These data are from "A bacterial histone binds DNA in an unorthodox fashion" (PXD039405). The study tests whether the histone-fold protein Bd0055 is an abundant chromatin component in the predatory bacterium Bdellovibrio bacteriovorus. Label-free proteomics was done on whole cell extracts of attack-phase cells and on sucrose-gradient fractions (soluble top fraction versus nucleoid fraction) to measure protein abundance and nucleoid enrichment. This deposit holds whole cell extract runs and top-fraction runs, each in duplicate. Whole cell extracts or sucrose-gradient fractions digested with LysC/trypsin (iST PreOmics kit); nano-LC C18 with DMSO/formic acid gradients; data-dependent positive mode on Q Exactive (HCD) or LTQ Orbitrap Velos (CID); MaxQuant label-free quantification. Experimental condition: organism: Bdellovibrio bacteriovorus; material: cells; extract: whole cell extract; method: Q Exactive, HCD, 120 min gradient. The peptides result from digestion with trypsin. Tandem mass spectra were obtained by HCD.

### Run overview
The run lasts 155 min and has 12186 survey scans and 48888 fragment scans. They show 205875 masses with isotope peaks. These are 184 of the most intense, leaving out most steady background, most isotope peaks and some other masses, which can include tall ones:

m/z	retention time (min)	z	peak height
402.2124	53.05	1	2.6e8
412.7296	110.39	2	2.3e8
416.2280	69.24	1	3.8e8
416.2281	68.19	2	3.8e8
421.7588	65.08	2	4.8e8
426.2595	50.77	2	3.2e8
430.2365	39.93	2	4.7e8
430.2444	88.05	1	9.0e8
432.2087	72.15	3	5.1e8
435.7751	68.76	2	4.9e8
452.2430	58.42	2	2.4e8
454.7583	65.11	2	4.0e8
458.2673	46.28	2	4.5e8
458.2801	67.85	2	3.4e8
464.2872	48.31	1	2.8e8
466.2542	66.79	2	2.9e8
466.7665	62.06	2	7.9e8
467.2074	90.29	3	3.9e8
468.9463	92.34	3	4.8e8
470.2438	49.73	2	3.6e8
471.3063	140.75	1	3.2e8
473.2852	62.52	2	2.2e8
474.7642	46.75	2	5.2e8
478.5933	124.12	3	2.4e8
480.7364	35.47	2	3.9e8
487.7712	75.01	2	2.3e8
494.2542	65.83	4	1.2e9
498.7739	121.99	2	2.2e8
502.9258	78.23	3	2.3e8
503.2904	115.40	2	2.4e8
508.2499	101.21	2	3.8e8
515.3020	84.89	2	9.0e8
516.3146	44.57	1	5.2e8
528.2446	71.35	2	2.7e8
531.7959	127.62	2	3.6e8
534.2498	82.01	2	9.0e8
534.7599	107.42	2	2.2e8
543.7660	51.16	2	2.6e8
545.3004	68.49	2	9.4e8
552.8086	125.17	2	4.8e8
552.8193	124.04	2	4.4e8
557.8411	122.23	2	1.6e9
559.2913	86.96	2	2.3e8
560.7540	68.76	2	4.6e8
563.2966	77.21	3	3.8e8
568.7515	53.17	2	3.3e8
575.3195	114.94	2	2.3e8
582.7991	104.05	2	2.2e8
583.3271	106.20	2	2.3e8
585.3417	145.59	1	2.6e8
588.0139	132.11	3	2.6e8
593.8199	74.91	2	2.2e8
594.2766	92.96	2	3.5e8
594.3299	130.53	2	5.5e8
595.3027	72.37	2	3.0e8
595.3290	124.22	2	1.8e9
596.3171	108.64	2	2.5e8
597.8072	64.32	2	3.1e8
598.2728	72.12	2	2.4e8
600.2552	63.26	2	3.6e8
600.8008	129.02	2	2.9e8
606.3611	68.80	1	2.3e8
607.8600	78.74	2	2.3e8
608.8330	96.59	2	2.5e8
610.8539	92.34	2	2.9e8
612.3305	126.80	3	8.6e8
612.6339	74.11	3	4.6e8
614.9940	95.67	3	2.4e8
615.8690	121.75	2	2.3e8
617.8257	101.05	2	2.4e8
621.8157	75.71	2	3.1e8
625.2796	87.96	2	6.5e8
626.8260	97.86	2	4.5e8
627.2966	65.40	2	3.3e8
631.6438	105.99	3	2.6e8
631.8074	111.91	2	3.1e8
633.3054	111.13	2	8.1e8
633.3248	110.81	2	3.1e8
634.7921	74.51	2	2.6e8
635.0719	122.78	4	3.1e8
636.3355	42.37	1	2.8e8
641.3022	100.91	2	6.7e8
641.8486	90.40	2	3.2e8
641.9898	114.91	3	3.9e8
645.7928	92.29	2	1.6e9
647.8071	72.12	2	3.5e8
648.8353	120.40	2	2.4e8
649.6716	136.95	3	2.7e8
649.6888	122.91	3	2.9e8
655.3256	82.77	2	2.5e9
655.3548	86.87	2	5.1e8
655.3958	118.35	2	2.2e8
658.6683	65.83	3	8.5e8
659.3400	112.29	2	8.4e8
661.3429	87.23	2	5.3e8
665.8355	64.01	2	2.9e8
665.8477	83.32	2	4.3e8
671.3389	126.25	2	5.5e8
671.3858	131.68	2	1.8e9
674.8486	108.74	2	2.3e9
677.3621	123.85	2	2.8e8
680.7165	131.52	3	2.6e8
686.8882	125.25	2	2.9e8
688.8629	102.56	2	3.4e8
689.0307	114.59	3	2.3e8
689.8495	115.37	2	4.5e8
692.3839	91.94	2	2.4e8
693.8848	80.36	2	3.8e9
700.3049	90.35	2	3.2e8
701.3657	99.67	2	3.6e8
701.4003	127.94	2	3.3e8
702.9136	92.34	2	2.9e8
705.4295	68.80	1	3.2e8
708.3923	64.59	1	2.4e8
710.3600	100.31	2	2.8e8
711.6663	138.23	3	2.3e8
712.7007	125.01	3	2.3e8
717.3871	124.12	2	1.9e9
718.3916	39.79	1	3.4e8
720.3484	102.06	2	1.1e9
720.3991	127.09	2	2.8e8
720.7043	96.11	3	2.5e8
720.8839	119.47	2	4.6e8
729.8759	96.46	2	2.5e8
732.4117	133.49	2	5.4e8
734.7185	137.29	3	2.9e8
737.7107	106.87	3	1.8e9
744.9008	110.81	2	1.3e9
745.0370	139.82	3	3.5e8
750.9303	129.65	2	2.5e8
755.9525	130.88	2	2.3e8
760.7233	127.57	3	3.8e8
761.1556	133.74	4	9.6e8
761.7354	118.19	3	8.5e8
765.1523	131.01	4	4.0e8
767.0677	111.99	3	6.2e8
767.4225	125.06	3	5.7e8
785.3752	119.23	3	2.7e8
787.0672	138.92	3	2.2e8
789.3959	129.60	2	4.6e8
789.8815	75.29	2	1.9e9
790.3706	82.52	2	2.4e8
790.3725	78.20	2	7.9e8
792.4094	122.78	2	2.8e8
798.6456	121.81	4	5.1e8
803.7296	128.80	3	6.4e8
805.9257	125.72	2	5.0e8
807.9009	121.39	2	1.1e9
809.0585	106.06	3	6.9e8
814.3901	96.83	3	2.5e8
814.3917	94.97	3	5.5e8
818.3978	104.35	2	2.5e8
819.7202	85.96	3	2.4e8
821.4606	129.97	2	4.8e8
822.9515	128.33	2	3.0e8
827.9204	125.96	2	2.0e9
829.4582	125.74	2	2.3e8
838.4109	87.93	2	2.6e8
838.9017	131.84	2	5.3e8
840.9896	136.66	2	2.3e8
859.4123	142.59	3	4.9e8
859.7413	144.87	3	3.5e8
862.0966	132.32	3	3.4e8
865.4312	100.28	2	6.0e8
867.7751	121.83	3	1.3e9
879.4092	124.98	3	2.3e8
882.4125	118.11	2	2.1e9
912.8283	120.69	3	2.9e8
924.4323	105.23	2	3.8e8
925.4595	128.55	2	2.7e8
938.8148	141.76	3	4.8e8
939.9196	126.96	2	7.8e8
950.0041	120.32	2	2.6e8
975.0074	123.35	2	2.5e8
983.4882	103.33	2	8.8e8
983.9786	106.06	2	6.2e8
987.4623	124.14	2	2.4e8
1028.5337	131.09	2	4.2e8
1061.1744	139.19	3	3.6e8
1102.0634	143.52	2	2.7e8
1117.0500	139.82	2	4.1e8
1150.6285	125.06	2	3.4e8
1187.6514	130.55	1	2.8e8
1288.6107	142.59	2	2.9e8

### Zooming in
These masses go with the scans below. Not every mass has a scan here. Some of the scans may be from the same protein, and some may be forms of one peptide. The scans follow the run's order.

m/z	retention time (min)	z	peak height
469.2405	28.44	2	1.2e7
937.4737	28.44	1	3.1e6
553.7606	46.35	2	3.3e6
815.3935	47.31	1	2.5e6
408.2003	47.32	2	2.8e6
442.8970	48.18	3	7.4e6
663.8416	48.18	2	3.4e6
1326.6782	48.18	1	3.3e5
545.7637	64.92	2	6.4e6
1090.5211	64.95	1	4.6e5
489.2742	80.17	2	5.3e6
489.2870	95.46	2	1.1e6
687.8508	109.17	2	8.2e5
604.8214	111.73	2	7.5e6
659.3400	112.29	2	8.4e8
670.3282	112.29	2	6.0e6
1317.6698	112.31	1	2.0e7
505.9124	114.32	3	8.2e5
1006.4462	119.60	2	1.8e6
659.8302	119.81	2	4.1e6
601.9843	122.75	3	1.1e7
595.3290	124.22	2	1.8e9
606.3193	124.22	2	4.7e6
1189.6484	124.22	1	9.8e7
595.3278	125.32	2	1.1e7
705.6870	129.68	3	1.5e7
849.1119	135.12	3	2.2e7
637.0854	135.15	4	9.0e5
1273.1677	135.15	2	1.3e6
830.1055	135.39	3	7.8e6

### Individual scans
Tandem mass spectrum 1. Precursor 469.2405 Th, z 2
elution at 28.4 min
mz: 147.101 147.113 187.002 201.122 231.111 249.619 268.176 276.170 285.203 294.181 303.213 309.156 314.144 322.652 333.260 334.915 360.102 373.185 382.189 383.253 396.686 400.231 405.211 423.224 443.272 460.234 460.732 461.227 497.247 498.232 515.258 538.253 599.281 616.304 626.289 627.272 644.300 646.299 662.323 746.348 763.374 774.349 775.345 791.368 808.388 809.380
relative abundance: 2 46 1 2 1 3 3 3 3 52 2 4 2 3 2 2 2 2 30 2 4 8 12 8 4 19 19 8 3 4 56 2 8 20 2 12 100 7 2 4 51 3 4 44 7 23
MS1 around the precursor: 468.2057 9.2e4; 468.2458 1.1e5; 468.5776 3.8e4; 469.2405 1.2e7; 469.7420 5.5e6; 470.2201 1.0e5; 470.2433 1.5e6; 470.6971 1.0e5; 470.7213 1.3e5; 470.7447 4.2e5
Suggested sequence: KRDDEFK (prob. 99%)
From: Disulfide interchange protein (Bd0789, Q6MPQ8)
Peaks accounted for:
b(5)	644.300
b(4)	515.258
y(2)	294.181
a(6)	763.374
y(1)	147.113
b(6)	791.368
y(6)	809.380
a(5)	616.304
precursor-NH3++	460.732
precursor-H2O++	460.234
b(5)-NH3	627.272
y(3)-H2O	405.211
b(3)	400.231
y(3)	423.224
b(4)-NH3	498.232
b(6)-NH3	774.349
b(4)-H2O	497.247
y(2)-H2O	276.170
b(2)-NH3	268.176
b(2)	285.203
b(4)-NH3++	249.619
b(5)++	322.652
y(4)	538.253
b(5)-H2O	626.289
int(DDE)	360.102
b(5)-NH3++	314.144

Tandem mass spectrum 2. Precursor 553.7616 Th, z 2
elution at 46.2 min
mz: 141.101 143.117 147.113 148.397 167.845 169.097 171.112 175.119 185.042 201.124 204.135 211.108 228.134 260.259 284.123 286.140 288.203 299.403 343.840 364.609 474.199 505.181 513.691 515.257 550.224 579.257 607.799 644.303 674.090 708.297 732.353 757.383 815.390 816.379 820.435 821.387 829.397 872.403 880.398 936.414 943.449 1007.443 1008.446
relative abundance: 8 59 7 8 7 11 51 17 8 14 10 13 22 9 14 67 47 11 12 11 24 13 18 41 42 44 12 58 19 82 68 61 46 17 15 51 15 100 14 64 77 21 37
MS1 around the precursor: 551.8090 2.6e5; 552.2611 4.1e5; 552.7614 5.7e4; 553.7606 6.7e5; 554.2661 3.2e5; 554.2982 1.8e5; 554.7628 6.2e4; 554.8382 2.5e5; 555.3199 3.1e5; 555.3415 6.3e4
Suggested sequence: VADLEEQM[Oxidation]R (prob. 99%)
From: Uncharacterized protein (Bd0635, Q6MQ49)
Peaks accounted for:
y(5)	708.297
y(8)-CH4SO	943.449
b(3)	286.140
y(7)	936.414
y(6)-CH4SO	757.383
a(2)	143.117
y(5)-CH4SO	644.303
b(2)	171.112
y(6)	821.387
y(4)	579.257
y(4)-CH4SO	515.257
y(8)	1007.443
y(1)	175.119

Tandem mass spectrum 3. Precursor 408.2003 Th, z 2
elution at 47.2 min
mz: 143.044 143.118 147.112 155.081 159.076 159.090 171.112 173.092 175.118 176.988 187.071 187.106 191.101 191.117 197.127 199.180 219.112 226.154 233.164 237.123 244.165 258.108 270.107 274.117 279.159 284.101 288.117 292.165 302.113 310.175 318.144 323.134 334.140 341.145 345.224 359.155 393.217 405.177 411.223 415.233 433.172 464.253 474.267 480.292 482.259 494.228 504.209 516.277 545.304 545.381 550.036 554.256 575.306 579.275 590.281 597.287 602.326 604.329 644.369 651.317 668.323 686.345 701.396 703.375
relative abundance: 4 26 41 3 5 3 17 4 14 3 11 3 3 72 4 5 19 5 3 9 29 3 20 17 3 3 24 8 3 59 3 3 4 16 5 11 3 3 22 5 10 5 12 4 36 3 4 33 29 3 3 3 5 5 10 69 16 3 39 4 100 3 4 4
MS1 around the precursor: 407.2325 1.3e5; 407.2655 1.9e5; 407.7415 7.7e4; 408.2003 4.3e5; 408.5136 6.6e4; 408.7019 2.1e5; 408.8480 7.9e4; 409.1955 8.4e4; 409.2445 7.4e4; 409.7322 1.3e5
Suggested sequence: FADATYK (prob. 99%)
From: Uncharacterized protein (Bd0635, Q6MQ49)
Peaks accounted for:
y(6)	668.323
a(2)	191.117
y(5)	597.287
y(2)	310.175
y(1)	147.112
y(4)	482.259
int(DAT)	288.117
y(3)	411.223
int(DAT-H2O)	270.107
b(2)	219.112
int(AD)	187.071
int(ADAT)	359.155
y(2)-H2O	292.165
y(5)-H2O	579.275
y(4)-H2O	464.253
int(AD-CO)	159.076
b(3)	334.140
int(AT)	173.092
int(AT-H2O)	155.081
int(ADA)	258.108
b(4)	405.177

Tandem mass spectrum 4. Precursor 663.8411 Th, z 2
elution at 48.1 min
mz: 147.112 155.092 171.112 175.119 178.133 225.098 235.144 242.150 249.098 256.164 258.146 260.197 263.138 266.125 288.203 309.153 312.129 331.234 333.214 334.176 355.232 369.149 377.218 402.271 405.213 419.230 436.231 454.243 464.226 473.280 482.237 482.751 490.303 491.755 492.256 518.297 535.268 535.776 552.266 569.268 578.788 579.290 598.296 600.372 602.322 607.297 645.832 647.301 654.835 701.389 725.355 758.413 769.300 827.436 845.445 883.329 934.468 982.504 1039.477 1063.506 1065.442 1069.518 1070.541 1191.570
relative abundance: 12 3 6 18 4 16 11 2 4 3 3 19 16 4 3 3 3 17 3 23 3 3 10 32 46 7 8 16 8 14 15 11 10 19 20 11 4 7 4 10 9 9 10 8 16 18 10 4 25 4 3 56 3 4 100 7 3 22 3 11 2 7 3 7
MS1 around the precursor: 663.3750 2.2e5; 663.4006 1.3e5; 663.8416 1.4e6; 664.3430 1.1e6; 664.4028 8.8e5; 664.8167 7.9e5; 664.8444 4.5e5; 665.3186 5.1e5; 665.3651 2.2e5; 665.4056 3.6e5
Suggested sequence: LGSSHSGVENALR (prob. 99%)
From: Uncharacterized protein (Bd0635, Q6MQ49)
Peaks accounted for:
y(8)	845.445
y(7)	758.413
precursor-H2O++	654.835
y(9)	982.504
y(9)++ M+1	492.256
y(9)++	491.755
y(1)	175.119
y(12)++	607.297
int(SH)	225.098
y(5)	602.322
b(5)	482.237
y(4)	473.280
y(9)-H2O++	482.751
b(6)	569.268
y(12)-H2O++	598.296
y(11)++ M+1	579.290
y(11)++	578.788
b(5)-H2O	464.226
y(10)	1069.518
b(2)	171.112
y(6)	701.389
y(8)-H2O	827.436
y(10)++	535.268
b(8)	725.355
b(3)	258.146
int(GSSH)	369.149
b(11)	1039.477
int(SSH)	312.129
y(2)	288.203

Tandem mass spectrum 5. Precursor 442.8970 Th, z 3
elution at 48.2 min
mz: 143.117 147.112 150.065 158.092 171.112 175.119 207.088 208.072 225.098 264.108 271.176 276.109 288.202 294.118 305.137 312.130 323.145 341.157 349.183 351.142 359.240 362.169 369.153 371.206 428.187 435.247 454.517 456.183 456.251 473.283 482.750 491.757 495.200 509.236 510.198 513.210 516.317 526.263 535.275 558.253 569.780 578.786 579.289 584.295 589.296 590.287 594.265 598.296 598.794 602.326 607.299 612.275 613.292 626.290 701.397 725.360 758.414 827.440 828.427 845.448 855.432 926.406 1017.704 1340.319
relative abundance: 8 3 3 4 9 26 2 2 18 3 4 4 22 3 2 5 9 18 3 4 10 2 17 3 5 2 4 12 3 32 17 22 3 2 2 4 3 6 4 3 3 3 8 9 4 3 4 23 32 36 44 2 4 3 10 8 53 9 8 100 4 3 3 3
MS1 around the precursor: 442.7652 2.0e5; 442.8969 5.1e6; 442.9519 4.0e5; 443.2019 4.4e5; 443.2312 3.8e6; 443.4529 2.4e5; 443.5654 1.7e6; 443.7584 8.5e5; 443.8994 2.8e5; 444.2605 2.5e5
Same neutral mass as scan 4, at another charge and at about the same time. The peaks in common include that scan's y(5), y(6), y(7), y(8), y(9)++, y(10)++, y(11)++ and y(12)++.
Suggested sequence: LGSSHSGVENALR (prob. 99%)
From: Uncharacterized protein (Bd0635, Q6MQ49)
Peaks accounted for:
y(8)	845.448
y(7)	758.414
y(12)++	607.299
y(5)	602.326
y(12)-H2O++ M+1	598.794
y(4)	473.283
y(1)	175.119
y(12)-H2O++	598.296
y(9)++	491.757
y(2)	288.202
int(SH)	225.098
y(9)-H2O++	482.750
int(GSSH)	369.153
y(3)	359.240
y(6)	701.397
b(2)	171.112
y(8)-H2O	827.440
y(8)-NH3	828.427
b(8)	725.360
a(2)	143.117
y(10)-H2O++	526.263
int(SSH)	312.130
y(10)++	535.275
y(2)-NH3	271.176
y(1)-NH3	158.092
b(7)	626.290
y(11)-H2O++	569.780
int(SSH-H2O)	294.118
y(11)++	578.786
int(SH-H2O)	207.088

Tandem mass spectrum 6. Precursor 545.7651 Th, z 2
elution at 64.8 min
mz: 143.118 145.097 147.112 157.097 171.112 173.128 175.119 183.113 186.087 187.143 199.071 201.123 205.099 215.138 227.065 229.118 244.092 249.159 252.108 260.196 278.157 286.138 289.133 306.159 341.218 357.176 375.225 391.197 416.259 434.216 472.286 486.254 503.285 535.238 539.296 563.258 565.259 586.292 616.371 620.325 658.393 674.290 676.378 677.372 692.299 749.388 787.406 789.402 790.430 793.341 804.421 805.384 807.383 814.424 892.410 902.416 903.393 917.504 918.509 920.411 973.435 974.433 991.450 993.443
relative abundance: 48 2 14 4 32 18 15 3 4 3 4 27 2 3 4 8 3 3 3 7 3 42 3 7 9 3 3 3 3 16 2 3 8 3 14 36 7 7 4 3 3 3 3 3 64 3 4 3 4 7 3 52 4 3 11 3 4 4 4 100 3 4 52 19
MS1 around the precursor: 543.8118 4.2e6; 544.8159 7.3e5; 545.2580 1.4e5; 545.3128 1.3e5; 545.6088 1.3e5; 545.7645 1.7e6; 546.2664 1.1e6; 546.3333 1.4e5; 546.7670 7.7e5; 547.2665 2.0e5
Relative to scan 2, this peptide measures about 15.99 Da lighter. The peaks in common include scan 2's b(2), b(3) and y(1). Shifted by that mass: scan 2's y(4) to 563.258, y(5) to 692.299, y(6) to 805.384, y(7) to 920.411, y(8) to 991.450.
Suggested sequence: VADLEEQMR (prob. 99%)
From: Uncharacterized protein (Bd0635, Q6MQ49)
Peaks accounted for:
y(7)	920.411
y(5)	692.299
y(8)	991.450
y(6)	805.384
a(2)	143.118
b(3)	286.138
y(4)	563.258
b(2)	171.112
int(DL-CO)	201.123
y(3)	434.216
y(1)	175.119
int(DL)	229.118
y(2)	306.159
y(8)-H2O M+1	974.433
y(7)-NH3	903.393
y(8)-H2O	973.435
y(5)-H2O	674.290
y(2)-NH3	289.133

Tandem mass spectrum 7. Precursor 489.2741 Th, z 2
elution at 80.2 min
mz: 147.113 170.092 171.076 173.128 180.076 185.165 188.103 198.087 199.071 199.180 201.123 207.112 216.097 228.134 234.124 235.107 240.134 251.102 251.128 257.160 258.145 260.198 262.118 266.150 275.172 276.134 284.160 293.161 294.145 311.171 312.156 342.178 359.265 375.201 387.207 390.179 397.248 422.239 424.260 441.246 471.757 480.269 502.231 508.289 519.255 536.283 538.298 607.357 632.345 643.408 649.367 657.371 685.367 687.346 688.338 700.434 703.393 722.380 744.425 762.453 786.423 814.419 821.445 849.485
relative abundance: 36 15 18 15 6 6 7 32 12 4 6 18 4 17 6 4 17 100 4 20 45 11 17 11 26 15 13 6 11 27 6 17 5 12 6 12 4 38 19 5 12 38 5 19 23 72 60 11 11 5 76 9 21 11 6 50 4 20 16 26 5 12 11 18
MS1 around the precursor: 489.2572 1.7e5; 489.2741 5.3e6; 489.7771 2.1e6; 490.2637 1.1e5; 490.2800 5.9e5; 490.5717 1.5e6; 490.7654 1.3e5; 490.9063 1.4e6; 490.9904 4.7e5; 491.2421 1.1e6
Suggested sequence: QSILNFQK (prob. 99%)
From: Uncharacterized protein (Bd0635, Q6MQ49)
Peaks accounted for:
y(5)	649.367
y(4)	536.283
b(5)-H2O	538.298
y(2)-NH3	258.145
y(3)	422.239
precursor-H2O++	480.269
y(1)	147.113
b(2)-H2O	198.087
b(3)-H2O	311.171
y(2)	275.172
y(6)	762.453
y(4)-NH3	519.255
b(6)-H2O	685.367
y(2)-H2O	257.160
b(4)-H2O	424.260
y(7)	849.485
int(LN)	228.134
int(NF)	262.118
int(FQ)	276.134
int(SI-CO)	173.128
int(LNF)	375.201
b(7)-NH3	814.419
int(NFQ)	390.179
b(2)-NH3	199.071
y(5)-NH3	632.345
a(2)	188.103
int(SI)	201.123
int(NF-CO)	234.124
b(3)-NH3	312.156
b(2)	216.097

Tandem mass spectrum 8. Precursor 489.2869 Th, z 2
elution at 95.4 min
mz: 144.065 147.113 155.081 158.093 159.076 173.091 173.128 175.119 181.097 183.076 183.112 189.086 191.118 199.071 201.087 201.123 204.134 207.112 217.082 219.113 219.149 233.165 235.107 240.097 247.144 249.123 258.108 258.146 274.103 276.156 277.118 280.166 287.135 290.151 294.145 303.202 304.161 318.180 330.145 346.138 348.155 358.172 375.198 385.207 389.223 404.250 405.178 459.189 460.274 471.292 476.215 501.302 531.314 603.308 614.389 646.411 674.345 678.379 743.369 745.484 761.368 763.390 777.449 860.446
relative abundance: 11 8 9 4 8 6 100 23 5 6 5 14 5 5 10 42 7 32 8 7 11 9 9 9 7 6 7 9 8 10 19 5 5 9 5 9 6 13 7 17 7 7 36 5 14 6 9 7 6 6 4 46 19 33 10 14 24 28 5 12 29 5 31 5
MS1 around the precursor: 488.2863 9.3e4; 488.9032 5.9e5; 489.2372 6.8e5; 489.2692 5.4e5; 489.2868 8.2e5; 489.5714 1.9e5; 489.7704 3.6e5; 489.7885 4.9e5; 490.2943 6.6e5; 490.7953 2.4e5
Suggested sequence: SIVFAAIEK (prob. 99%)
From: Disulfide interchange protein (Bd0789, Q6MPQ8)
Peaks accounted for:
a(2)	173.128
b(2)	201.123
y(7)	777.449
y(6)	678.379
y(5)	531.314
y(7)++	389.223
int(VFA)	318.180
y(2)	276.156
int(FAA)	290.151
y(2)-H2O	258.146
y(1)	147.113
y(4)	460.274
int(AAIE)	385.207
b(2)-H2O	183.112

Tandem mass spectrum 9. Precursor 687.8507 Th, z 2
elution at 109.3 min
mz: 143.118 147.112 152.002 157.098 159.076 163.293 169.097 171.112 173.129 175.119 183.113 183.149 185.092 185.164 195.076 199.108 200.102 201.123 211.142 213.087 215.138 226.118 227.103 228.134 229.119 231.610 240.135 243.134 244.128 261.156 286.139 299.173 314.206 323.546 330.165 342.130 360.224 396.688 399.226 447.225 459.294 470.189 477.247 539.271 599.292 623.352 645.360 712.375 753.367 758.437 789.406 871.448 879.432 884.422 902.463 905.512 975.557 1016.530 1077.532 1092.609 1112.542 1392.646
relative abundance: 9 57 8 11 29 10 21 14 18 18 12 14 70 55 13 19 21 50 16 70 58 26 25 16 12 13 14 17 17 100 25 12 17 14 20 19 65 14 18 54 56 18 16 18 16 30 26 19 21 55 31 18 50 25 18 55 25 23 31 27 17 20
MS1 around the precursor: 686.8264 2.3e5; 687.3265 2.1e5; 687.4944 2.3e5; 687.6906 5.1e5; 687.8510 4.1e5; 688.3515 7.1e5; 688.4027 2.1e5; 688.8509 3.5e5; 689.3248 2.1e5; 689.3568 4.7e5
Suggested sequence: DPEQFIE[Carbamidomethyl]VVNK (prob. 90%)
From: Disulfide interchange protein (Bd0789, Q6MPQ8)
Peaks accounted for:
y(2)	261.156
a(2)	185.092
b(2)	213.087
y(3)	360.224
y(1)	147.112
y(4)	459.294
y(6)	758.437
y(7)	905.512
int(FIE[Carbamidomethyl])	447.225
y(5)	645.360
y(8)-NH3	1016.530
b(3)	342.130
b(4)	470.189
int(IE[Carbamidomethyl]V)	399.226
y(2)-NH3	244.128
b(2)-H2O	195.076

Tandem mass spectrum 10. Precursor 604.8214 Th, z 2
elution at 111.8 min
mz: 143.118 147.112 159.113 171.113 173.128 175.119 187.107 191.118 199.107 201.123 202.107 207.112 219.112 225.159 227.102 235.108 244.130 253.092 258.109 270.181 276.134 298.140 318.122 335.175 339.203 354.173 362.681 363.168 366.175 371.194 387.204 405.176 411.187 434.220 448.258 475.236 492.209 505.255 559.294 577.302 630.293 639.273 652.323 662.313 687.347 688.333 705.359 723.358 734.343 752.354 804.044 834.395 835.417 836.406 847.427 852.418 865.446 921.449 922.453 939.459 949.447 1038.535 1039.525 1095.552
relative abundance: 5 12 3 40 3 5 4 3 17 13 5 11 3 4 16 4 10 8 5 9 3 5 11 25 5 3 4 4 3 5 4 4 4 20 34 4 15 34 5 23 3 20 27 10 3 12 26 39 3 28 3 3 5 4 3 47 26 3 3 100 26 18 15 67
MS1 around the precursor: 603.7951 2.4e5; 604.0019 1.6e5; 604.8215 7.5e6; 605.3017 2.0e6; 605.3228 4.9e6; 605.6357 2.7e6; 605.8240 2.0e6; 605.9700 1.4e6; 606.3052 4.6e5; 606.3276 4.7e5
Suggested sequence: IGVSFQELGMK (prob. 99%)
From: Uncharacterized protein (Bd0635, Q6MQ49)
Peaks accounted for:
y(8)	939.459
y(10)	1095.552
y(7)	852.418
b(2)	171.113
y(4)	448.258
y(6)	705.359
y(3)	335.175
y(5)	577.302
y(9)	1038.535
int(SFQE)	492.209
y(6)-NH3	688.333
y(1)	147.112
int(SF-CO)	207.112
int(GVS)	244.130
b(3)	270.181
b(4)-H2O	339.203
int(QE)	258.109
int(QEL)	371.194
a(2)	143.118
y(5)-H2O	559.294
int(FQE)	405.176
int(SF)	235.108
int(VS)	187.107
int(SFQ)	363.168
y(8)-H2O M+1	922.453
int(VS-CO)	159.113
y(8)-H2O	921.449
int(FQ)	276.134
y(6)-H2O	687.347

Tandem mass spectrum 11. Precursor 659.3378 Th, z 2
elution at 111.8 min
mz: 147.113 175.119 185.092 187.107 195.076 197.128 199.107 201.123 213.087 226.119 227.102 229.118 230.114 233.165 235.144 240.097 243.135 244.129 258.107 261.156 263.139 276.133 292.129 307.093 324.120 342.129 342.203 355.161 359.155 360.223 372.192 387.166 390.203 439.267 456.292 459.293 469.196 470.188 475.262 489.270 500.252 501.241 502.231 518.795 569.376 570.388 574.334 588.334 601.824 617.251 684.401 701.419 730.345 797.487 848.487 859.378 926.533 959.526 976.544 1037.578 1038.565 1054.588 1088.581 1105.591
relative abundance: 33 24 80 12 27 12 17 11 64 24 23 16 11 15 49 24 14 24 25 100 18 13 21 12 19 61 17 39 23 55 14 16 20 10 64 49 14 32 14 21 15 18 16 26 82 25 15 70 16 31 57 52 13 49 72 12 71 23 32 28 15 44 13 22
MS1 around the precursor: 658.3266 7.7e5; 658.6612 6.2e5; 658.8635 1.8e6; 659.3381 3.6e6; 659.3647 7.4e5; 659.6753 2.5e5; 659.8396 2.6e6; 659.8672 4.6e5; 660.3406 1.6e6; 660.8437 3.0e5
Compared with scan 9, this peptide measures about 57.03 Da lighter. Recurring here: scan 9's b(2), b(3), b(4), y(1), y(2), y(3) and y(4). Moved by the same mass: that scan's y(5) to 588.334, y(6) to 701.419, y(7) to 848.487.
Suggested sequence: DPEQFIEVVNK (prob. 99%)
From: Disulfide interchange protein (Bd0789, Q6MPQ8)
Peaks accounted for:
y(2)	261.156
a(2)	185.092
y(7)	848.487
y(5)	588.334
b(2)	213.087
b(3)	342.129
y(3)	360.223
y(6)	701.419
y(4)	459.293
int(PEQ)	355.161
y(1)	147.113
y(8)	976.544
b(4)	470.188
b(5)	617.251
b(2)-H2O	195.076
int(EQ)	258.107
y(2)-NH3	244.129
int(EQ-H2O)	240.097
int(PE)	227.102
y(8)-NH3	959.526
y(9)	1105.591
int(FIEV)	489.270
int(FIE)	390.203
b(3)-H2O	324.120
int(IEV)	342.203
int(PE-CO)	199.107
y(10)++	601.824
int(PEQF)	502.231
int(EV)	229.118
int(FIE-H2O)	372.192
int(IE)	243.135
int(QF)	276.133
b(6)	730.345
b(7)	859.378
int(EQ-CO)	230.114
int(EV-CO)	201.123

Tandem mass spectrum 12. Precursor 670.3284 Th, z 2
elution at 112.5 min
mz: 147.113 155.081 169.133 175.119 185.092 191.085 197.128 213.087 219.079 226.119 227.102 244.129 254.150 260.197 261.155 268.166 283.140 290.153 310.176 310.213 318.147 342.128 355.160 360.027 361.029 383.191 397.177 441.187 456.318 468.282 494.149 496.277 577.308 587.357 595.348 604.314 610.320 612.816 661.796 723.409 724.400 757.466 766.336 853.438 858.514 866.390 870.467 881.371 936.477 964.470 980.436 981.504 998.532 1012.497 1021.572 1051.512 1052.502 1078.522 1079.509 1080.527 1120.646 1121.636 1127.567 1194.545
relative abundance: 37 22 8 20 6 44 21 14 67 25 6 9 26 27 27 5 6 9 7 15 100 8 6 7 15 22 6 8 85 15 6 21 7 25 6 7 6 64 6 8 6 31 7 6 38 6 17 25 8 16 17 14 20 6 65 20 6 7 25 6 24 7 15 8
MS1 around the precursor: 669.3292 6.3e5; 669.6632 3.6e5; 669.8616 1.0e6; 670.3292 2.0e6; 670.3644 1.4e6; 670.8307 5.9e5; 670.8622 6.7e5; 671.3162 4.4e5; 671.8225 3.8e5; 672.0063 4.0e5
Against scan 11, this peptide measures about 21.98 Da heavier. Recurring here: that scan's b(2), b(3), y(1) and y(2). Shifted by that mass: that scan's b(7) to 881.371, y(5) to 610.320, y(6) to 723.409, y(7) to 870.467, y(8) to 998.532.
Suggested sequence: DPEQFIEVVNK + a sodium ion in place of a proton (+21.982 Da) (site open) (prob. 90%)
From: Disulfide interchange protein (Bd0789, Q6MPQ8)
Peaks accounted for:
y(10)++	612.816
y(1)	147.113
y(2)	261.155
b(9)	1079.509
b(7)	881.371
a(9)	1051.512
y(8)	998.532
y(7)	870.467
b(8)	980.436
y(9)	1127.567
b(2)	213.087
y(8)-NH3	981.504
y(2)-NH3	244.129
y(6)	723.409
b(3)	342.128
y(10)-NH3++	604.314
int(PEQFIE[Cation:Na])	766.336
y(5)	610.320
int(PEQ)	355.160
y(7)-NH3	853.438
a(2)	185.092

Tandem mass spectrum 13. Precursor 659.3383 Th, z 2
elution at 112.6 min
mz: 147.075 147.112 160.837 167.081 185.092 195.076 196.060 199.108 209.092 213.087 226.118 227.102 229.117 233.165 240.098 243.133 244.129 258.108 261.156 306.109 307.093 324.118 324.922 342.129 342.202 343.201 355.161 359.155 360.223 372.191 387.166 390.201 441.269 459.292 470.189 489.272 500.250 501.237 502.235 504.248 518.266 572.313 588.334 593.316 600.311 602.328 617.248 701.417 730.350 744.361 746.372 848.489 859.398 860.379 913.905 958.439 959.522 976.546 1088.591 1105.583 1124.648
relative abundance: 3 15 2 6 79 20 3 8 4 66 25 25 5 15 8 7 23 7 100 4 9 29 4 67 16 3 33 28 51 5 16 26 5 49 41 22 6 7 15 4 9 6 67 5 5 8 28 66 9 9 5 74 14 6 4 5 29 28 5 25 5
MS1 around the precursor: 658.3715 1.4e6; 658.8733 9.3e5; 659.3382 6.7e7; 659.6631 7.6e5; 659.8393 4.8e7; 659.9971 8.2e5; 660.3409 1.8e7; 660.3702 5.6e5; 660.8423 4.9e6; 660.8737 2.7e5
Same precursor as scan 11. Shared peaks include that scan's y(2), y(3), y(4), y(5), y(6), y(7), y(8) and y(9).
Suggested sequence: DPEQFIEVVNK (prob. 99%)
From: Disulfide interchange protein (Bd0789, Q6MPQ8)
Peaks accounted for:
y(2)	261.156
a(2)	185.092
y(7)	848.489
y(5)	588.334
b(3)	342.129
y(6)	701.417
b(2)	213.087
y(3)	360.223
y(4)	459.292
b(4)	470.189
int(PEQ)	355.161
y(8)-NH3	959.522
b(3)-H2O	324.118
b(5)	617.248
y(8)	976.546
int(FIE)	390.201
y(9)	1105.583
int(PE)	227.102
y(2)-NH3	244.129
int(FIEV)	489.272
b(2)-H2O	195.076
y(6)-H2O++	342.202
y(1)	147.112
b(6)	730.350
int(PEQFIE)	744.361
int(EQ-H2O)	240.098
int(PE-CO)	199.108
int(IE)	243.133
int(EQ)	258.108
y(10)-NH3++	593.316
int(EV)	229.117
b(8)	958.439
int(FIE-H2O)	372.191
int(IEVV)	441.269
int(PE-H2O)	209.092
y(3)-NH3	343.201

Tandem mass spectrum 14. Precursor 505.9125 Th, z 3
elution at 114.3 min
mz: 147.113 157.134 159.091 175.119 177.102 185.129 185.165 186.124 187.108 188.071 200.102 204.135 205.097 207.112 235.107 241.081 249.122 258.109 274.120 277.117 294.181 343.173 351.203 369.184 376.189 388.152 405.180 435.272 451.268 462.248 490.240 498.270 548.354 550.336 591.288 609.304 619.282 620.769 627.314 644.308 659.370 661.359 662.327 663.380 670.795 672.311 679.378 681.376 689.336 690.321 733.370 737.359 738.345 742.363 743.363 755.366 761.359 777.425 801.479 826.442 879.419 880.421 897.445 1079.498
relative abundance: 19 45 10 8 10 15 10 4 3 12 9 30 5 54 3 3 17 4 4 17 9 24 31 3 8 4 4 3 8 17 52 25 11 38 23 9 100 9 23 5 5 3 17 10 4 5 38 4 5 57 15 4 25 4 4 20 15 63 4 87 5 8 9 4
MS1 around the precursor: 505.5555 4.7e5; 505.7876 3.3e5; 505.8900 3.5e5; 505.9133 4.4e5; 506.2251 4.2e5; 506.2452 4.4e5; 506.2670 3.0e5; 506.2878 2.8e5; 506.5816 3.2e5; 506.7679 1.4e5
Suggested sequence: RDAFEAAQEFFGK (prob. 99%)
From: Uncharacterized protein (Bd0635, Q6MQ49)
Peaks accounted for:
b(5)	619.282
b(6)	690.321
b(4)	490.240
y(3)	351.203
y(2)	204.135
y(4)	498.270
y(6)-NH3	738.345
b(3)	343.173
y(5)	627.314
a(5)	591.288
y(6)	755.366
y(1)	147.113
a(6)	662.327
a(4)	462.248
int(FE-CO)	249.122
int(FE)	277.117
b(7)	761.359
int(FG-CO)	177.102
int(AQ)	200.102
y(8)	897.445
y(5)-H2O	609.304
y(8)-NH3	880.421
b(6)-H2O	672.311
int(FG)	205.097
int(QE)	258.109
y(6)-H2O	737.359
y(2)-H2O	186.124
y(6)-H2O++	369.184
y(2)-NH3	187.108
Likely also present: SFGGDILFR, charge 2, m/z 506.27; its peaks: y(1) 175.119, b(2) 235.107, y(3) 435.272, y(4) 548.354, y(5) 663.380, y(7) 777.425

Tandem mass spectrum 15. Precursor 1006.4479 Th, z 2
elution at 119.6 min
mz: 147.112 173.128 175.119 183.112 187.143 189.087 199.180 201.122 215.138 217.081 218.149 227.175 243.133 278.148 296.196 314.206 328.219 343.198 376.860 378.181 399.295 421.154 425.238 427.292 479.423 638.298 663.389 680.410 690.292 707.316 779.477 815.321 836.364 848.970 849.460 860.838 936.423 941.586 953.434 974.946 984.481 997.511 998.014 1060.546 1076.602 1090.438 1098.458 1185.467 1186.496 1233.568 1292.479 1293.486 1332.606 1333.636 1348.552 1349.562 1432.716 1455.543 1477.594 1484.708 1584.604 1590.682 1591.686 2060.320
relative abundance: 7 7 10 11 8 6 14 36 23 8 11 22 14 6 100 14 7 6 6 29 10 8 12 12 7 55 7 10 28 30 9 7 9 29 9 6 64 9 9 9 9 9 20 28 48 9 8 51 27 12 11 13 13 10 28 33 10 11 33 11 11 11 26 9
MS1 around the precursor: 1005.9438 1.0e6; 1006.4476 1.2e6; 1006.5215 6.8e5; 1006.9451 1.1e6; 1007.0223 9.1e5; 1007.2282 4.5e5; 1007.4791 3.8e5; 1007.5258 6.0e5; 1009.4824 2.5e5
Suggested sequence: VTIIEYSDFEC[Carbamidomethyl]PYC[Carbamidomethyl]SK via the M+1 peak (prob. 90%)
From: a variant or close relative of Disulfide interchange protein (Bd0789, Q6MPQ8)
Peaks accounted for:
b(3)-H2O	296.196
b(2)	201.122
b(3)	314.206
y(10) M+1	1293.486
b(4)	427.292
y(10)	1292.479
b(2)-H2O	183.112
y(12)	1584.604
y(11)	1455.543
a(4)	399.295
y(8)	1090.438
int(C[Carbamidomethyl]PY)	421.154
y(1)	147.112
a(2)	173.128

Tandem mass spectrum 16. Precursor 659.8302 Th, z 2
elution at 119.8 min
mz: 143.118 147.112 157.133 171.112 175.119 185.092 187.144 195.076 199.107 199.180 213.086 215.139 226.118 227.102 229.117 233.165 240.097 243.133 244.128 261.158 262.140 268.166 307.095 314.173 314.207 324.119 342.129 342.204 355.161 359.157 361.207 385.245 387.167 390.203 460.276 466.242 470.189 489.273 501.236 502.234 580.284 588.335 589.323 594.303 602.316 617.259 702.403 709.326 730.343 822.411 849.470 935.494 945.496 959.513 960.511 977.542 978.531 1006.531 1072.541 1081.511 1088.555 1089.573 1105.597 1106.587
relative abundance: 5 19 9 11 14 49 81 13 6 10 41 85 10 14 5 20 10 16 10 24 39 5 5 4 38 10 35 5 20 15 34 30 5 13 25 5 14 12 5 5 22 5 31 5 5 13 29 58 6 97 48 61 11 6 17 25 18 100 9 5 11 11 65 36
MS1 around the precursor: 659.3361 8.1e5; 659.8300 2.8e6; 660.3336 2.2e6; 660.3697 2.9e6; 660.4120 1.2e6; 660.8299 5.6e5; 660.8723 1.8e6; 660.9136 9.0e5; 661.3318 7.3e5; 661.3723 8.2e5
Against scan 13, this peptide measures about 0.98 Da heavier. Recurring here: scan 13's b(2), b(3), b(4), b(5), b(6) and y(1). Shifted by that mass: that scan's y(2) to 262.140, y(3) to 361.207, y(4) to 460.276, y(5) to 589.323, y(6) to 702.403.
Suggested sequence: DPEQFIEVVN[Deamidated]K (prob. 98%)
From: Disulfide interchange protein (Bd0789, Q6MPQ8)
Peaks accounted for:
a(2)	185.092
y(7)	849.470
b(2)	213.086
y(2)	262.140
y(9)	1106.587
b(3)	342.129
y(3)	361.207
y(5)	589.323
y(6)	702.403
y(8)	977.542
y(4)	460.276
int(PEQ)	355.161
y(1)	147.112
y(8)-NH3	960.511
b(4)	470.189
int(FIE)	390.203
b(5)	617.259
b(2)-H2O	195.076
y(8)++	489.273
y(9)-H2O	1088.555
b(3)-H2O	324.119
y(2)-H2O	244.128
y(8)-H2O	959.513
b(6)	730.343
int(IEV)	342.204
y(10)++	602.316
int(VVN[Deamidated])	314.173

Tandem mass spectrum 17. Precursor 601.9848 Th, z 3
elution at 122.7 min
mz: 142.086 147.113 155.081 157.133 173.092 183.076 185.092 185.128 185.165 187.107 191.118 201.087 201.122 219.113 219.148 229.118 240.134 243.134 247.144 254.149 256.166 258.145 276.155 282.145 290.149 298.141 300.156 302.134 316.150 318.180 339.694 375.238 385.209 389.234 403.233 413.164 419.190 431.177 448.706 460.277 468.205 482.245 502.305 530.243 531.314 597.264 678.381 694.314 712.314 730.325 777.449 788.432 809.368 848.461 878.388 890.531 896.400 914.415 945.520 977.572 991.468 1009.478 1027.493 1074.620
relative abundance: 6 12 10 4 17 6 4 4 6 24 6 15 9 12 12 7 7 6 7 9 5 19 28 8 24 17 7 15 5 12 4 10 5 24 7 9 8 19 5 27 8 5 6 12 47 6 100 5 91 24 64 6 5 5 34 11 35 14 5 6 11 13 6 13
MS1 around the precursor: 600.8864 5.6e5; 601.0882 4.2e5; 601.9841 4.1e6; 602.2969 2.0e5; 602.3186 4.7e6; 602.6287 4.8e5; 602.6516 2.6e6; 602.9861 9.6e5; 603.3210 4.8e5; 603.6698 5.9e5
Against scan 8, the neutral mass is about 826.37 Da heavier. Recurring here: scan 8's y(1), y(2), y(4), y(5), y(6) and y(7). Moved by the same mass: scan 8's b(2) to 1027.493 (b(9) here).
Suggested sequence: EAVEK[Carboxymethyl]DPSIVFAAIEK (prob. 70%)
From: Disulfide interchange protein (Bd0789, Q6MPQ8), if the peptide is right
Peaks accounted for:
y(6)	678.381
b(6)-H2O	712.314
y(7)	777.449
y(5)	531.314
b(8)-H2O	896.400
y(2)	276.155
y(4)	460.277
b(6)	730.325
int(FAA)	290.149
int(EK[Carboxymethyl]D)	431.177
y(2)-H2O	258.145
a(2)	173.092
int(EK[Carboxymethyl]-H2O)	298.141
b(2)	201.087
int(K[Carboxymethyl]D)	302.134
b(8)	914.415
y(10)	1074.620
b(9)-H2O	1009.478
int(VEK[Carboxymethyl]D)	530.243
y(1)	147.113
int(VF-CO)	219.148
int(VFA)	318.180
int(FA)	219.113
y(8)	890.531
int(EK[Carboxymethyl]D-H2O)	413.164
int(SI)	201.122
b(3)-H2O	282.145
int(FAAI)	403.233
int(VF)	247.144
int(VE)	229.118
b(3)	300.156
b(2)-H2O	183.076
y(9)	977.572
int(FA-CO)	191.118
int(IE)	243.134
b(9)	1027.493
int(AAI)	256.166
b(7)-H2O	809.368
int(EK[Carboxymethyl])	316.150
b(8)-H2O++	448.706
int(AAIE)	385.209
int(PS)	185.092
y(6)++	339.694
int(AI)	185.128
int(AI-CO)	157.133

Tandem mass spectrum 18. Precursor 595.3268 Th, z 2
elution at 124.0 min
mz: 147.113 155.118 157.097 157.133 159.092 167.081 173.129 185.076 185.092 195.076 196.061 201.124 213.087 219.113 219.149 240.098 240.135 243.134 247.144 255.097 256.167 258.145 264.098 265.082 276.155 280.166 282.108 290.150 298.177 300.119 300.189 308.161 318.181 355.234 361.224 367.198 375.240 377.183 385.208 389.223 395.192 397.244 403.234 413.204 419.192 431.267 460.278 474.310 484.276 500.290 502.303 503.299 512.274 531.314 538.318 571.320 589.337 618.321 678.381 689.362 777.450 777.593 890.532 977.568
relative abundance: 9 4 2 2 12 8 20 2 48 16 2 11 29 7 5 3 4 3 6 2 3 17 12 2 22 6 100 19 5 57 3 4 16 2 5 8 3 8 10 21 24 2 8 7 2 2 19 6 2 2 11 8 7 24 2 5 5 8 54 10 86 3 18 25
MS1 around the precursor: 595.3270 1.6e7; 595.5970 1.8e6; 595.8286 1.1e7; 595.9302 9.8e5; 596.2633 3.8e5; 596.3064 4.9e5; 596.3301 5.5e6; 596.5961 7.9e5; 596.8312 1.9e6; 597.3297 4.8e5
Compared with scan 8, the neutral mass is about 212.08 Da heavier. Recurring here: that scan's y(1), y(2), y(4), y(5), y(6) and y(7). Moved by the same mass: scan 8's b(2) to 413.204 (b(4) here).
Suggested sequence: DPSIVFAAIEK (prob. 99%)
From: Disulfide interchange protein (Bd0789, Q6MPQ8)
Peaks accounted for:
b(3)-H2O	282.108
y(7)	777.450
b(3)	300.119
y(6)	678.381
a(2)	185.092
b(2)	213.087
y(9)	977.568
y(5)	531.314
b(4)-H2O	395.192
y(2)	276.155
int(SI-CO)	173.129
y(4)	460.278
int(FAA)	290.150
y(8)	890.532
y(2)-H2O	258.145
b(2)-H2O	195.076
int(VFA)	318.181
int(SI)	201.124
a(4)	385.208
y(1)	147.113
int(FAAI)	403.234
b(5)	512.274
int(FA)	219.113
b(4)	413.204
int(PSI-H2O)	280.166
int(VF)	247.144
int(VF-CO)	219.149
int(PSI)	298.177
int(SIV)	300.189
int(IE)	243.134
int(AAI)	256.167
int(IVFA)	431.267
a(5)	484.276
int(PSIV)	397.244

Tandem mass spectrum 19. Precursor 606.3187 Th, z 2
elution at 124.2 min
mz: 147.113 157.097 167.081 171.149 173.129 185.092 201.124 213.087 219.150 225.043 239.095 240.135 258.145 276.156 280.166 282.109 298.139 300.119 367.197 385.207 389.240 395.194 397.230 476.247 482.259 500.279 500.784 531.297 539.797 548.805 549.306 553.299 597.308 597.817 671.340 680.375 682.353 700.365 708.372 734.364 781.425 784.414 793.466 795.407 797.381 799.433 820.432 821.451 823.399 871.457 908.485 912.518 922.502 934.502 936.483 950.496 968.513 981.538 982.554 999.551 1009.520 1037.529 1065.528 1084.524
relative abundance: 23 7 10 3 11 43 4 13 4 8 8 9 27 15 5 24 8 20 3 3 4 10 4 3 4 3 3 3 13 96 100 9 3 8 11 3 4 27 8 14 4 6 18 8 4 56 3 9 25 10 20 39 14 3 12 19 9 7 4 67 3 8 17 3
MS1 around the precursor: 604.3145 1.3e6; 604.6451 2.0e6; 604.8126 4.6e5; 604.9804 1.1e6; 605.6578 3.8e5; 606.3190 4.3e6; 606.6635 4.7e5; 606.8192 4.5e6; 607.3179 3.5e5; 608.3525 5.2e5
Suggested sequence: unknown

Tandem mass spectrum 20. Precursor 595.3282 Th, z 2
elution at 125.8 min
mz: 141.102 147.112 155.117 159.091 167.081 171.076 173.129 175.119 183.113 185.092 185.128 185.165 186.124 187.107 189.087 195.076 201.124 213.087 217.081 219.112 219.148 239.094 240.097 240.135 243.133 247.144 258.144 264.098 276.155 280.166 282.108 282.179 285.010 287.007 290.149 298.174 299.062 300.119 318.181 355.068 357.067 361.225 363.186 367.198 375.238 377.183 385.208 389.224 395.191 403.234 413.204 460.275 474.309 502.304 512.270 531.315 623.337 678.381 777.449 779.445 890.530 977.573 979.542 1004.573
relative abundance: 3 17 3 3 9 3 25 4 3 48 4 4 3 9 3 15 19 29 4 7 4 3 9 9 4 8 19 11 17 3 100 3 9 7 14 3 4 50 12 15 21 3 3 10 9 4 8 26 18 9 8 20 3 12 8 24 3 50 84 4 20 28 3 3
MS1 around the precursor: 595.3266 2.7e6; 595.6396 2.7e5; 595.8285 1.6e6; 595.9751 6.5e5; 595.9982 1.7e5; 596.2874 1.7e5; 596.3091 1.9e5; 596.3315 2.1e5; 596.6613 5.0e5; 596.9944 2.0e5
The same precursor as scan 18, but 2 min later. The peaks in common include that scan's y(1), y(2), y(4), y(5), y(6), y(7), y(8) and y(9).
Suggested sequence: DPSIVFAAIEK (prob. 99%)
From: Disulfide interchange protein (Bd0789, Q6MPQ8)
Peaks accounted for:
b(3)-H2O	282.108
y(7)	777.449
y(6)	678.381
b(3)	300.119
a(2)	185.092
b(2)	213.087
y(9)	977.573
y(7)++	389.224
int(SI-CO)	173.129
y(5)	531.315
y(4)	460.275
y(8)	890.530
int(SI)	201.124
y(2)-H2O	258.144
b(4)-H2O	395.191
y(1)	147.112
y(2)	276.155
b(2)-H2O	195.076
int(FAA)	290.149
int(VFA)	318.181
int(FAAI)	403.234
b(5)	512.270
a(4)	385.208
b(4)	413.204
int(VF)	247.144
int(FA)	219.112
int(VF-CO)	219.148
int(IE)	243.133
int(AI)	185.128
int(SI-H2O)	183.113
int(PSI)	298.174
int(PSI-H2O)	280.166

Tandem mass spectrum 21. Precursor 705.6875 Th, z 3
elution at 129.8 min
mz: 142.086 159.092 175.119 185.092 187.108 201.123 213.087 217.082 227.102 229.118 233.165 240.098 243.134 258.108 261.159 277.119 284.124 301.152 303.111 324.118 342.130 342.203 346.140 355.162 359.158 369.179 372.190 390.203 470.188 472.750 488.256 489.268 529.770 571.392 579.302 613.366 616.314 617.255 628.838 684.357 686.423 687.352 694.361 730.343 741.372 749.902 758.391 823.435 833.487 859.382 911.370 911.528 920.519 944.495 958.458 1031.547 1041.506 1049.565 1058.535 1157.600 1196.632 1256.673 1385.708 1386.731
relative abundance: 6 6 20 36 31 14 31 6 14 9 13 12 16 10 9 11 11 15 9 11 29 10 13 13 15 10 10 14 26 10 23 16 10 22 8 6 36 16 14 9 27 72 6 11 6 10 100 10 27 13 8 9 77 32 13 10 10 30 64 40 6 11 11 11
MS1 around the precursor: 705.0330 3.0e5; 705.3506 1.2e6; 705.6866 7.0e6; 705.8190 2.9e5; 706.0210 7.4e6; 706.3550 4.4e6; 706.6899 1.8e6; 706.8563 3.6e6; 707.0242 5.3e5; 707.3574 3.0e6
Against scan 9, the neutral mass is about 740.35 Da heavier. Recurring here: scan 9's b(2), b(3) and b(4). Moved by the same mass: that scan's y(5) to 1385.708 (y(12) here).
Suggested sequence: DPEQFIEVVNK[Carboxymethyl]AAQNAQR (prob. 75%)
From: Disulfide interchange protein (Bd0789, Q6MPQ8), if the peptide is right
Peaks accounted for:
y(7)	758.391
y(6)	687.352
y(9)	1058.535
y(10)	1157.600
a(2)	185.092
y(5)	616.314
y(8)	944.495
b(2)	213.087
b(3)	342.130
b(4)	470.188
y(4)	488.256
y(1)	175.119
b(5)	617.255
int(FIEV)	489.268
int(IE)	243.134
int(NK[Carboxymethyl])	301.152
int(FIE)	390.203
int(PE)	227.102
y(11)++	628.838
int(EV-CO)	201.123
int(FI-CO)	233.165
b(8)	958.458
int(PEQ)	355.162
b(7)	859.382
int(EQ-H2O)	240.098
b(3)-H2O	324.118
b(6)	730.343
y(11)	1256.673
y(12)	1385.708
int(IEV)	342.203
y(9)-NH3	1041.506
y(8)++	472.750
y(14)++	823.435
y(13)++	749.902
int(EQ)	258.108
int(NK[Carboxymethyl]A)	372.190
y(9)++	529.770
int(FI)	261.159
int(EV)	229.118
y(12)-H2O++	684.357
y(10)++	579.302

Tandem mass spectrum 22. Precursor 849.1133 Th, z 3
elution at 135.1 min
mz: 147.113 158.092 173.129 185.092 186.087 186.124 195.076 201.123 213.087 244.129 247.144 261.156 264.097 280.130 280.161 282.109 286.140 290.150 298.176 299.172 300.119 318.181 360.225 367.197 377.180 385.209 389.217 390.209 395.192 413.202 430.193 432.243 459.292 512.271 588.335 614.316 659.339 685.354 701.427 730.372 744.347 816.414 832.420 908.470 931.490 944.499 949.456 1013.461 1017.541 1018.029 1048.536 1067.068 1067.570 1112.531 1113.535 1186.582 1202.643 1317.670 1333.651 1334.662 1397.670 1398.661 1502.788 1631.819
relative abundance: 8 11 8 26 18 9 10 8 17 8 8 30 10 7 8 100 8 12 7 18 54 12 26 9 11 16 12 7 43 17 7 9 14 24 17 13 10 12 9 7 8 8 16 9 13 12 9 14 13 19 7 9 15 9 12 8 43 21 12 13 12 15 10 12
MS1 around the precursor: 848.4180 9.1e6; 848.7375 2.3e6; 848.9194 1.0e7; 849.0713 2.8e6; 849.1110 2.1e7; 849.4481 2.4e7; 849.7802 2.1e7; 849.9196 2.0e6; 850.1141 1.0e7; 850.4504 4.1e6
Against scan 9, the neutral mass is about 1170.63 Da heavier. Recurring here: scan 9's b(2), y(1), y(2), y(3) and y(4).
Suggested sequence: DPSIVFAAIEK[Carbamidomethyl]DPEQFIEVVNK (prob. 90%)
From: Disulfide interchange protein (Bd0789, Q6MPQ8)
Peaks accounted for:
b(3)-H2O	282.109
b(3)	300.119
b(4)-H2O	395.192
y(10)	1202.643
y(2)	261.156
y(3)	360.225
a(2)	185.092
b(5)	512.271
y(11)	1317.670
b(4)	413.202
b(2)	213.087
y(5)	588.335
a(4)	385.209
y(18)++ M+1	1067.570
y(4)	459.292
y(17)++	1017.541
int(VFA)	318.181
int(FAA)	290.150
int(QFI)	389.217
y(13)	1631.819
b(2)-H2O	195.076
y(12)	1502.788
b(6)	659.339
y(18)++	1067.068
y(15)++	908.470
y(6)	701.427
int(SI)	201.123
y(2)-NH3	244.129
int(SI-CO)	173.129
int(VF)	247.144
y(1)	147.113
y(13)++	816.414
int(EK[Carbamidomethyl]D)	430.193
int(PSI)	298.176
b(7)	730.372

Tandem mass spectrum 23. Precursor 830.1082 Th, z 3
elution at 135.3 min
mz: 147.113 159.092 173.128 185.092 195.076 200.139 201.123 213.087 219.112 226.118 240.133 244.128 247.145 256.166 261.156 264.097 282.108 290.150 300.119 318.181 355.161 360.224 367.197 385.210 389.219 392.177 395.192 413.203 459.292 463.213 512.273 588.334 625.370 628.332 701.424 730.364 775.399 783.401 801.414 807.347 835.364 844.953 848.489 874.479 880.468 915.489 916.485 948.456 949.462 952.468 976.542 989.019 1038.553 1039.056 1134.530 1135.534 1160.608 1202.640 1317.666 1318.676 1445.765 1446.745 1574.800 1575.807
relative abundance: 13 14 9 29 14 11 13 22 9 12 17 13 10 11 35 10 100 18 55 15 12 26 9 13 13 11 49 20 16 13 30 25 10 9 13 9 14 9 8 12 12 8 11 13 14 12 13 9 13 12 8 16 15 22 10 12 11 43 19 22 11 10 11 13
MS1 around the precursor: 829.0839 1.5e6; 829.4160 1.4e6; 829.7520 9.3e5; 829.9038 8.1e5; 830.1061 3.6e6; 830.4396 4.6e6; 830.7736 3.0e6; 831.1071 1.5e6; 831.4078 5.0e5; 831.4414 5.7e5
Relative to scan 22, the neutral mass is about 57.02 Da lighter. Recurring here: that scan's y(1), y(2), y(3), y(4), y(5), y(6), y(10) and y(11). Moved by the same mass, divided by the ion's charge: that scan's y(12) to 1445.765, y(13) to 1574.800, y(17)++ to 989.019, y(18)++ to 1038.553.
Suggested sequence: DPSIVFAAIEKDPEQFIEVVNK (prob. 99%)
From: Disulfide interchange protein (Bd0789, Q6MPQ8)
Peaks accounted for:
b(3)-H2O	282.108
b(3)	300.119
b(4)-H2O	395.192
y(10)	1202.640
y(2)	261.156
b(5)	512.273
a(2)	185.092
y(3)	360.224
y(5)	588.334
b(2)	213.087
y(18)++ M+1	1039.056
y(11) M+1	1318.676
b(4)	413.203
y(11)	1317.666
int(FAA)	290.150
y(4)	459.292
y(17)++	989.019
y(18)++	1038.553
int(VFA)	318.181
b(2)-H2O	195.076
y(2)-NH3	244.128
a(4)	385.210
y(13) M+1	1575.807
int(QFI)	389.219
y(6)	701.424
y(1)	147.113
int(SI)	201.123
int(PEQ)	355.161
y(16)++	915.489
y(7)	848.489
y(12)	1445.765
y(13)	1574.800
int(AAI)	256.166
int(VF)	247.145
int(FA)	219.112
b(8)-H2O	783.401
int(SI-CO)	173.128
y(8)	976.542
b(8)	801.414

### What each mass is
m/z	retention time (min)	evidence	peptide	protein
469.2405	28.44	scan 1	KRDDEFK	Disulfide interchange protein (Q6MPQ8)
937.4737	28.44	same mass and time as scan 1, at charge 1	KRDDEFK	Disulfide interchange protein (Q6MPQ8)
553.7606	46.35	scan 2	VADLEEQM[Oxidation]R	Uncharacterized protein (Q6MQ49)
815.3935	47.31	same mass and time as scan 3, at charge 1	FADATYK	Uncharacterized protein (Q6MQ49)
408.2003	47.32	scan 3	FADATYK	Uncharacterized protein (Q6MQ49)
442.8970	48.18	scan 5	LGSSHSGVENALR	Uncharacterized protein (Q6MQ49)
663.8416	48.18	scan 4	LGSSHSGVENALR	Uncharacterized protein (Q6MQ49)
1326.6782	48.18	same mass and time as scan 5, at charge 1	LGSSHSGVENALR	Uncharacterized protein (Q6MQ49)
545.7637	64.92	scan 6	VADLEEQMR	Uncharacterized protein (Q6MQ49)
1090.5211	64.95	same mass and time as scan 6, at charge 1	VADLEEQMR	Uncharacterized protein (Q6MQ49)
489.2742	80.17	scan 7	QSILNFQK	Uncharacterized protein (Q6MQ49)
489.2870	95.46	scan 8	SIVFAAIEK	Disulfide interchange protein (Q6MPQ8)
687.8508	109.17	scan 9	DPEQFIE[Carbamidomethyl]VVNK	Disulfide interchange protein (Q6MPQ8)
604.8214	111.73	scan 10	IGVSFQELGMK	Uncharacterized protein (Q6MQ49)
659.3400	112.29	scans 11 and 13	DPEQFIEVVNK	Disulfide interchange protein (Q6MPQ8)
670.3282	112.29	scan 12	DPEQFIEVVNK with a sodium ion in place of a proton (+21.982 Da) (unlocalised)	Disulfide interchange protein (Q6MPQ8)
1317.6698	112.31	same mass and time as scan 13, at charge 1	DPEQFIEVVNK	Disulfide interchange protein (Q6MPQ8)
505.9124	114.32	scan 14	RDAFEAAQEFFGK	Uncharacterized protein (Q6MQ49)
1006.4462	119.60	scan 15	VTIIEYSDFEC[Carbamidomethyl]PYC[Carbamidomethyl]SK via the M+1 peak	a variant or close relative of Disulfide interchange protein (Q6MPQ8)
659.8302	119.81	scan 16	DPEQFIEVVN[Deamidated]K	Disulfide interchange protein (Q6MPQ8)
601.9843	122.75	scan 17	EAVEK[Carboxymethyl]DPSIVFAAIEK (uncertain)	Disulfide interchange protein (Q6MPQ8), if the peptide is right
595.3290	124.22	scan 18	DPSIVFAAIEK	Disulfide interchange protein (Q6MPQ8)
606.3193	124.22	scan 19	not assigned	-
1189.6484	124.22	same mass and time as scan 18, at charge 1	DPSIVFAAIEK	Disulfide interchange protein (Q6MPQ8)
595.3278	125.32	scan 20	DPSIVFAAIEK	Disulfide interchange protein (Q6MPQ8)
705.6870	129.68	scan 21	DPEQFIEVVNK[Carboxymethyl]AAQNAQR (uncertain)	Disulfide interchange protein (Q6MPQ8), if the peptide is right
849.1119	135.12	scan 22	DPSIVFAAIEK[Carbamidomethyl]DPEQFIEVVNK	Disulfide interchange protein (Q6MPQ8)
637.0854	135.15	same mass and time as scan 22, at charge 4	DPSIVFAAIEK[Carbamidomethyl]DPEQFIEVVNK	Disulfide interchange protein (Q6MPQ8)
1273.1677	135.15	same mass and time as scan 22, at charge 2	DPSIVFAAIEK[Carbamidomethyl]DPEQFIEVVNK	Disulfide interchange protein (Q6MPQ8)
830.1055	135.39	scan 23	DPSIVFAAIEKDPEQFIEVVNK	Disulfide interchange protein (Q6MPQ8)

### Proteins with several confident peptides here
- Scans 1, 8, 9, 11, 12, 13, 15, 16, 18, 20, 22 and 23: 6 peptides of Disulfide interchange protein (Bd0789, Q6MPQ8) or of its close relatives. Scans 17 and 21 may belong here too.
- Scans 2, 3, 4, 5, 6, 7, 10 and 14: 6 peptides of Uncharacterized protein (Bd0635, Q6MQ49). These scans cover residues 51-59, 72-84, 139-151, 156-163 and 174-191 of its 223 residues.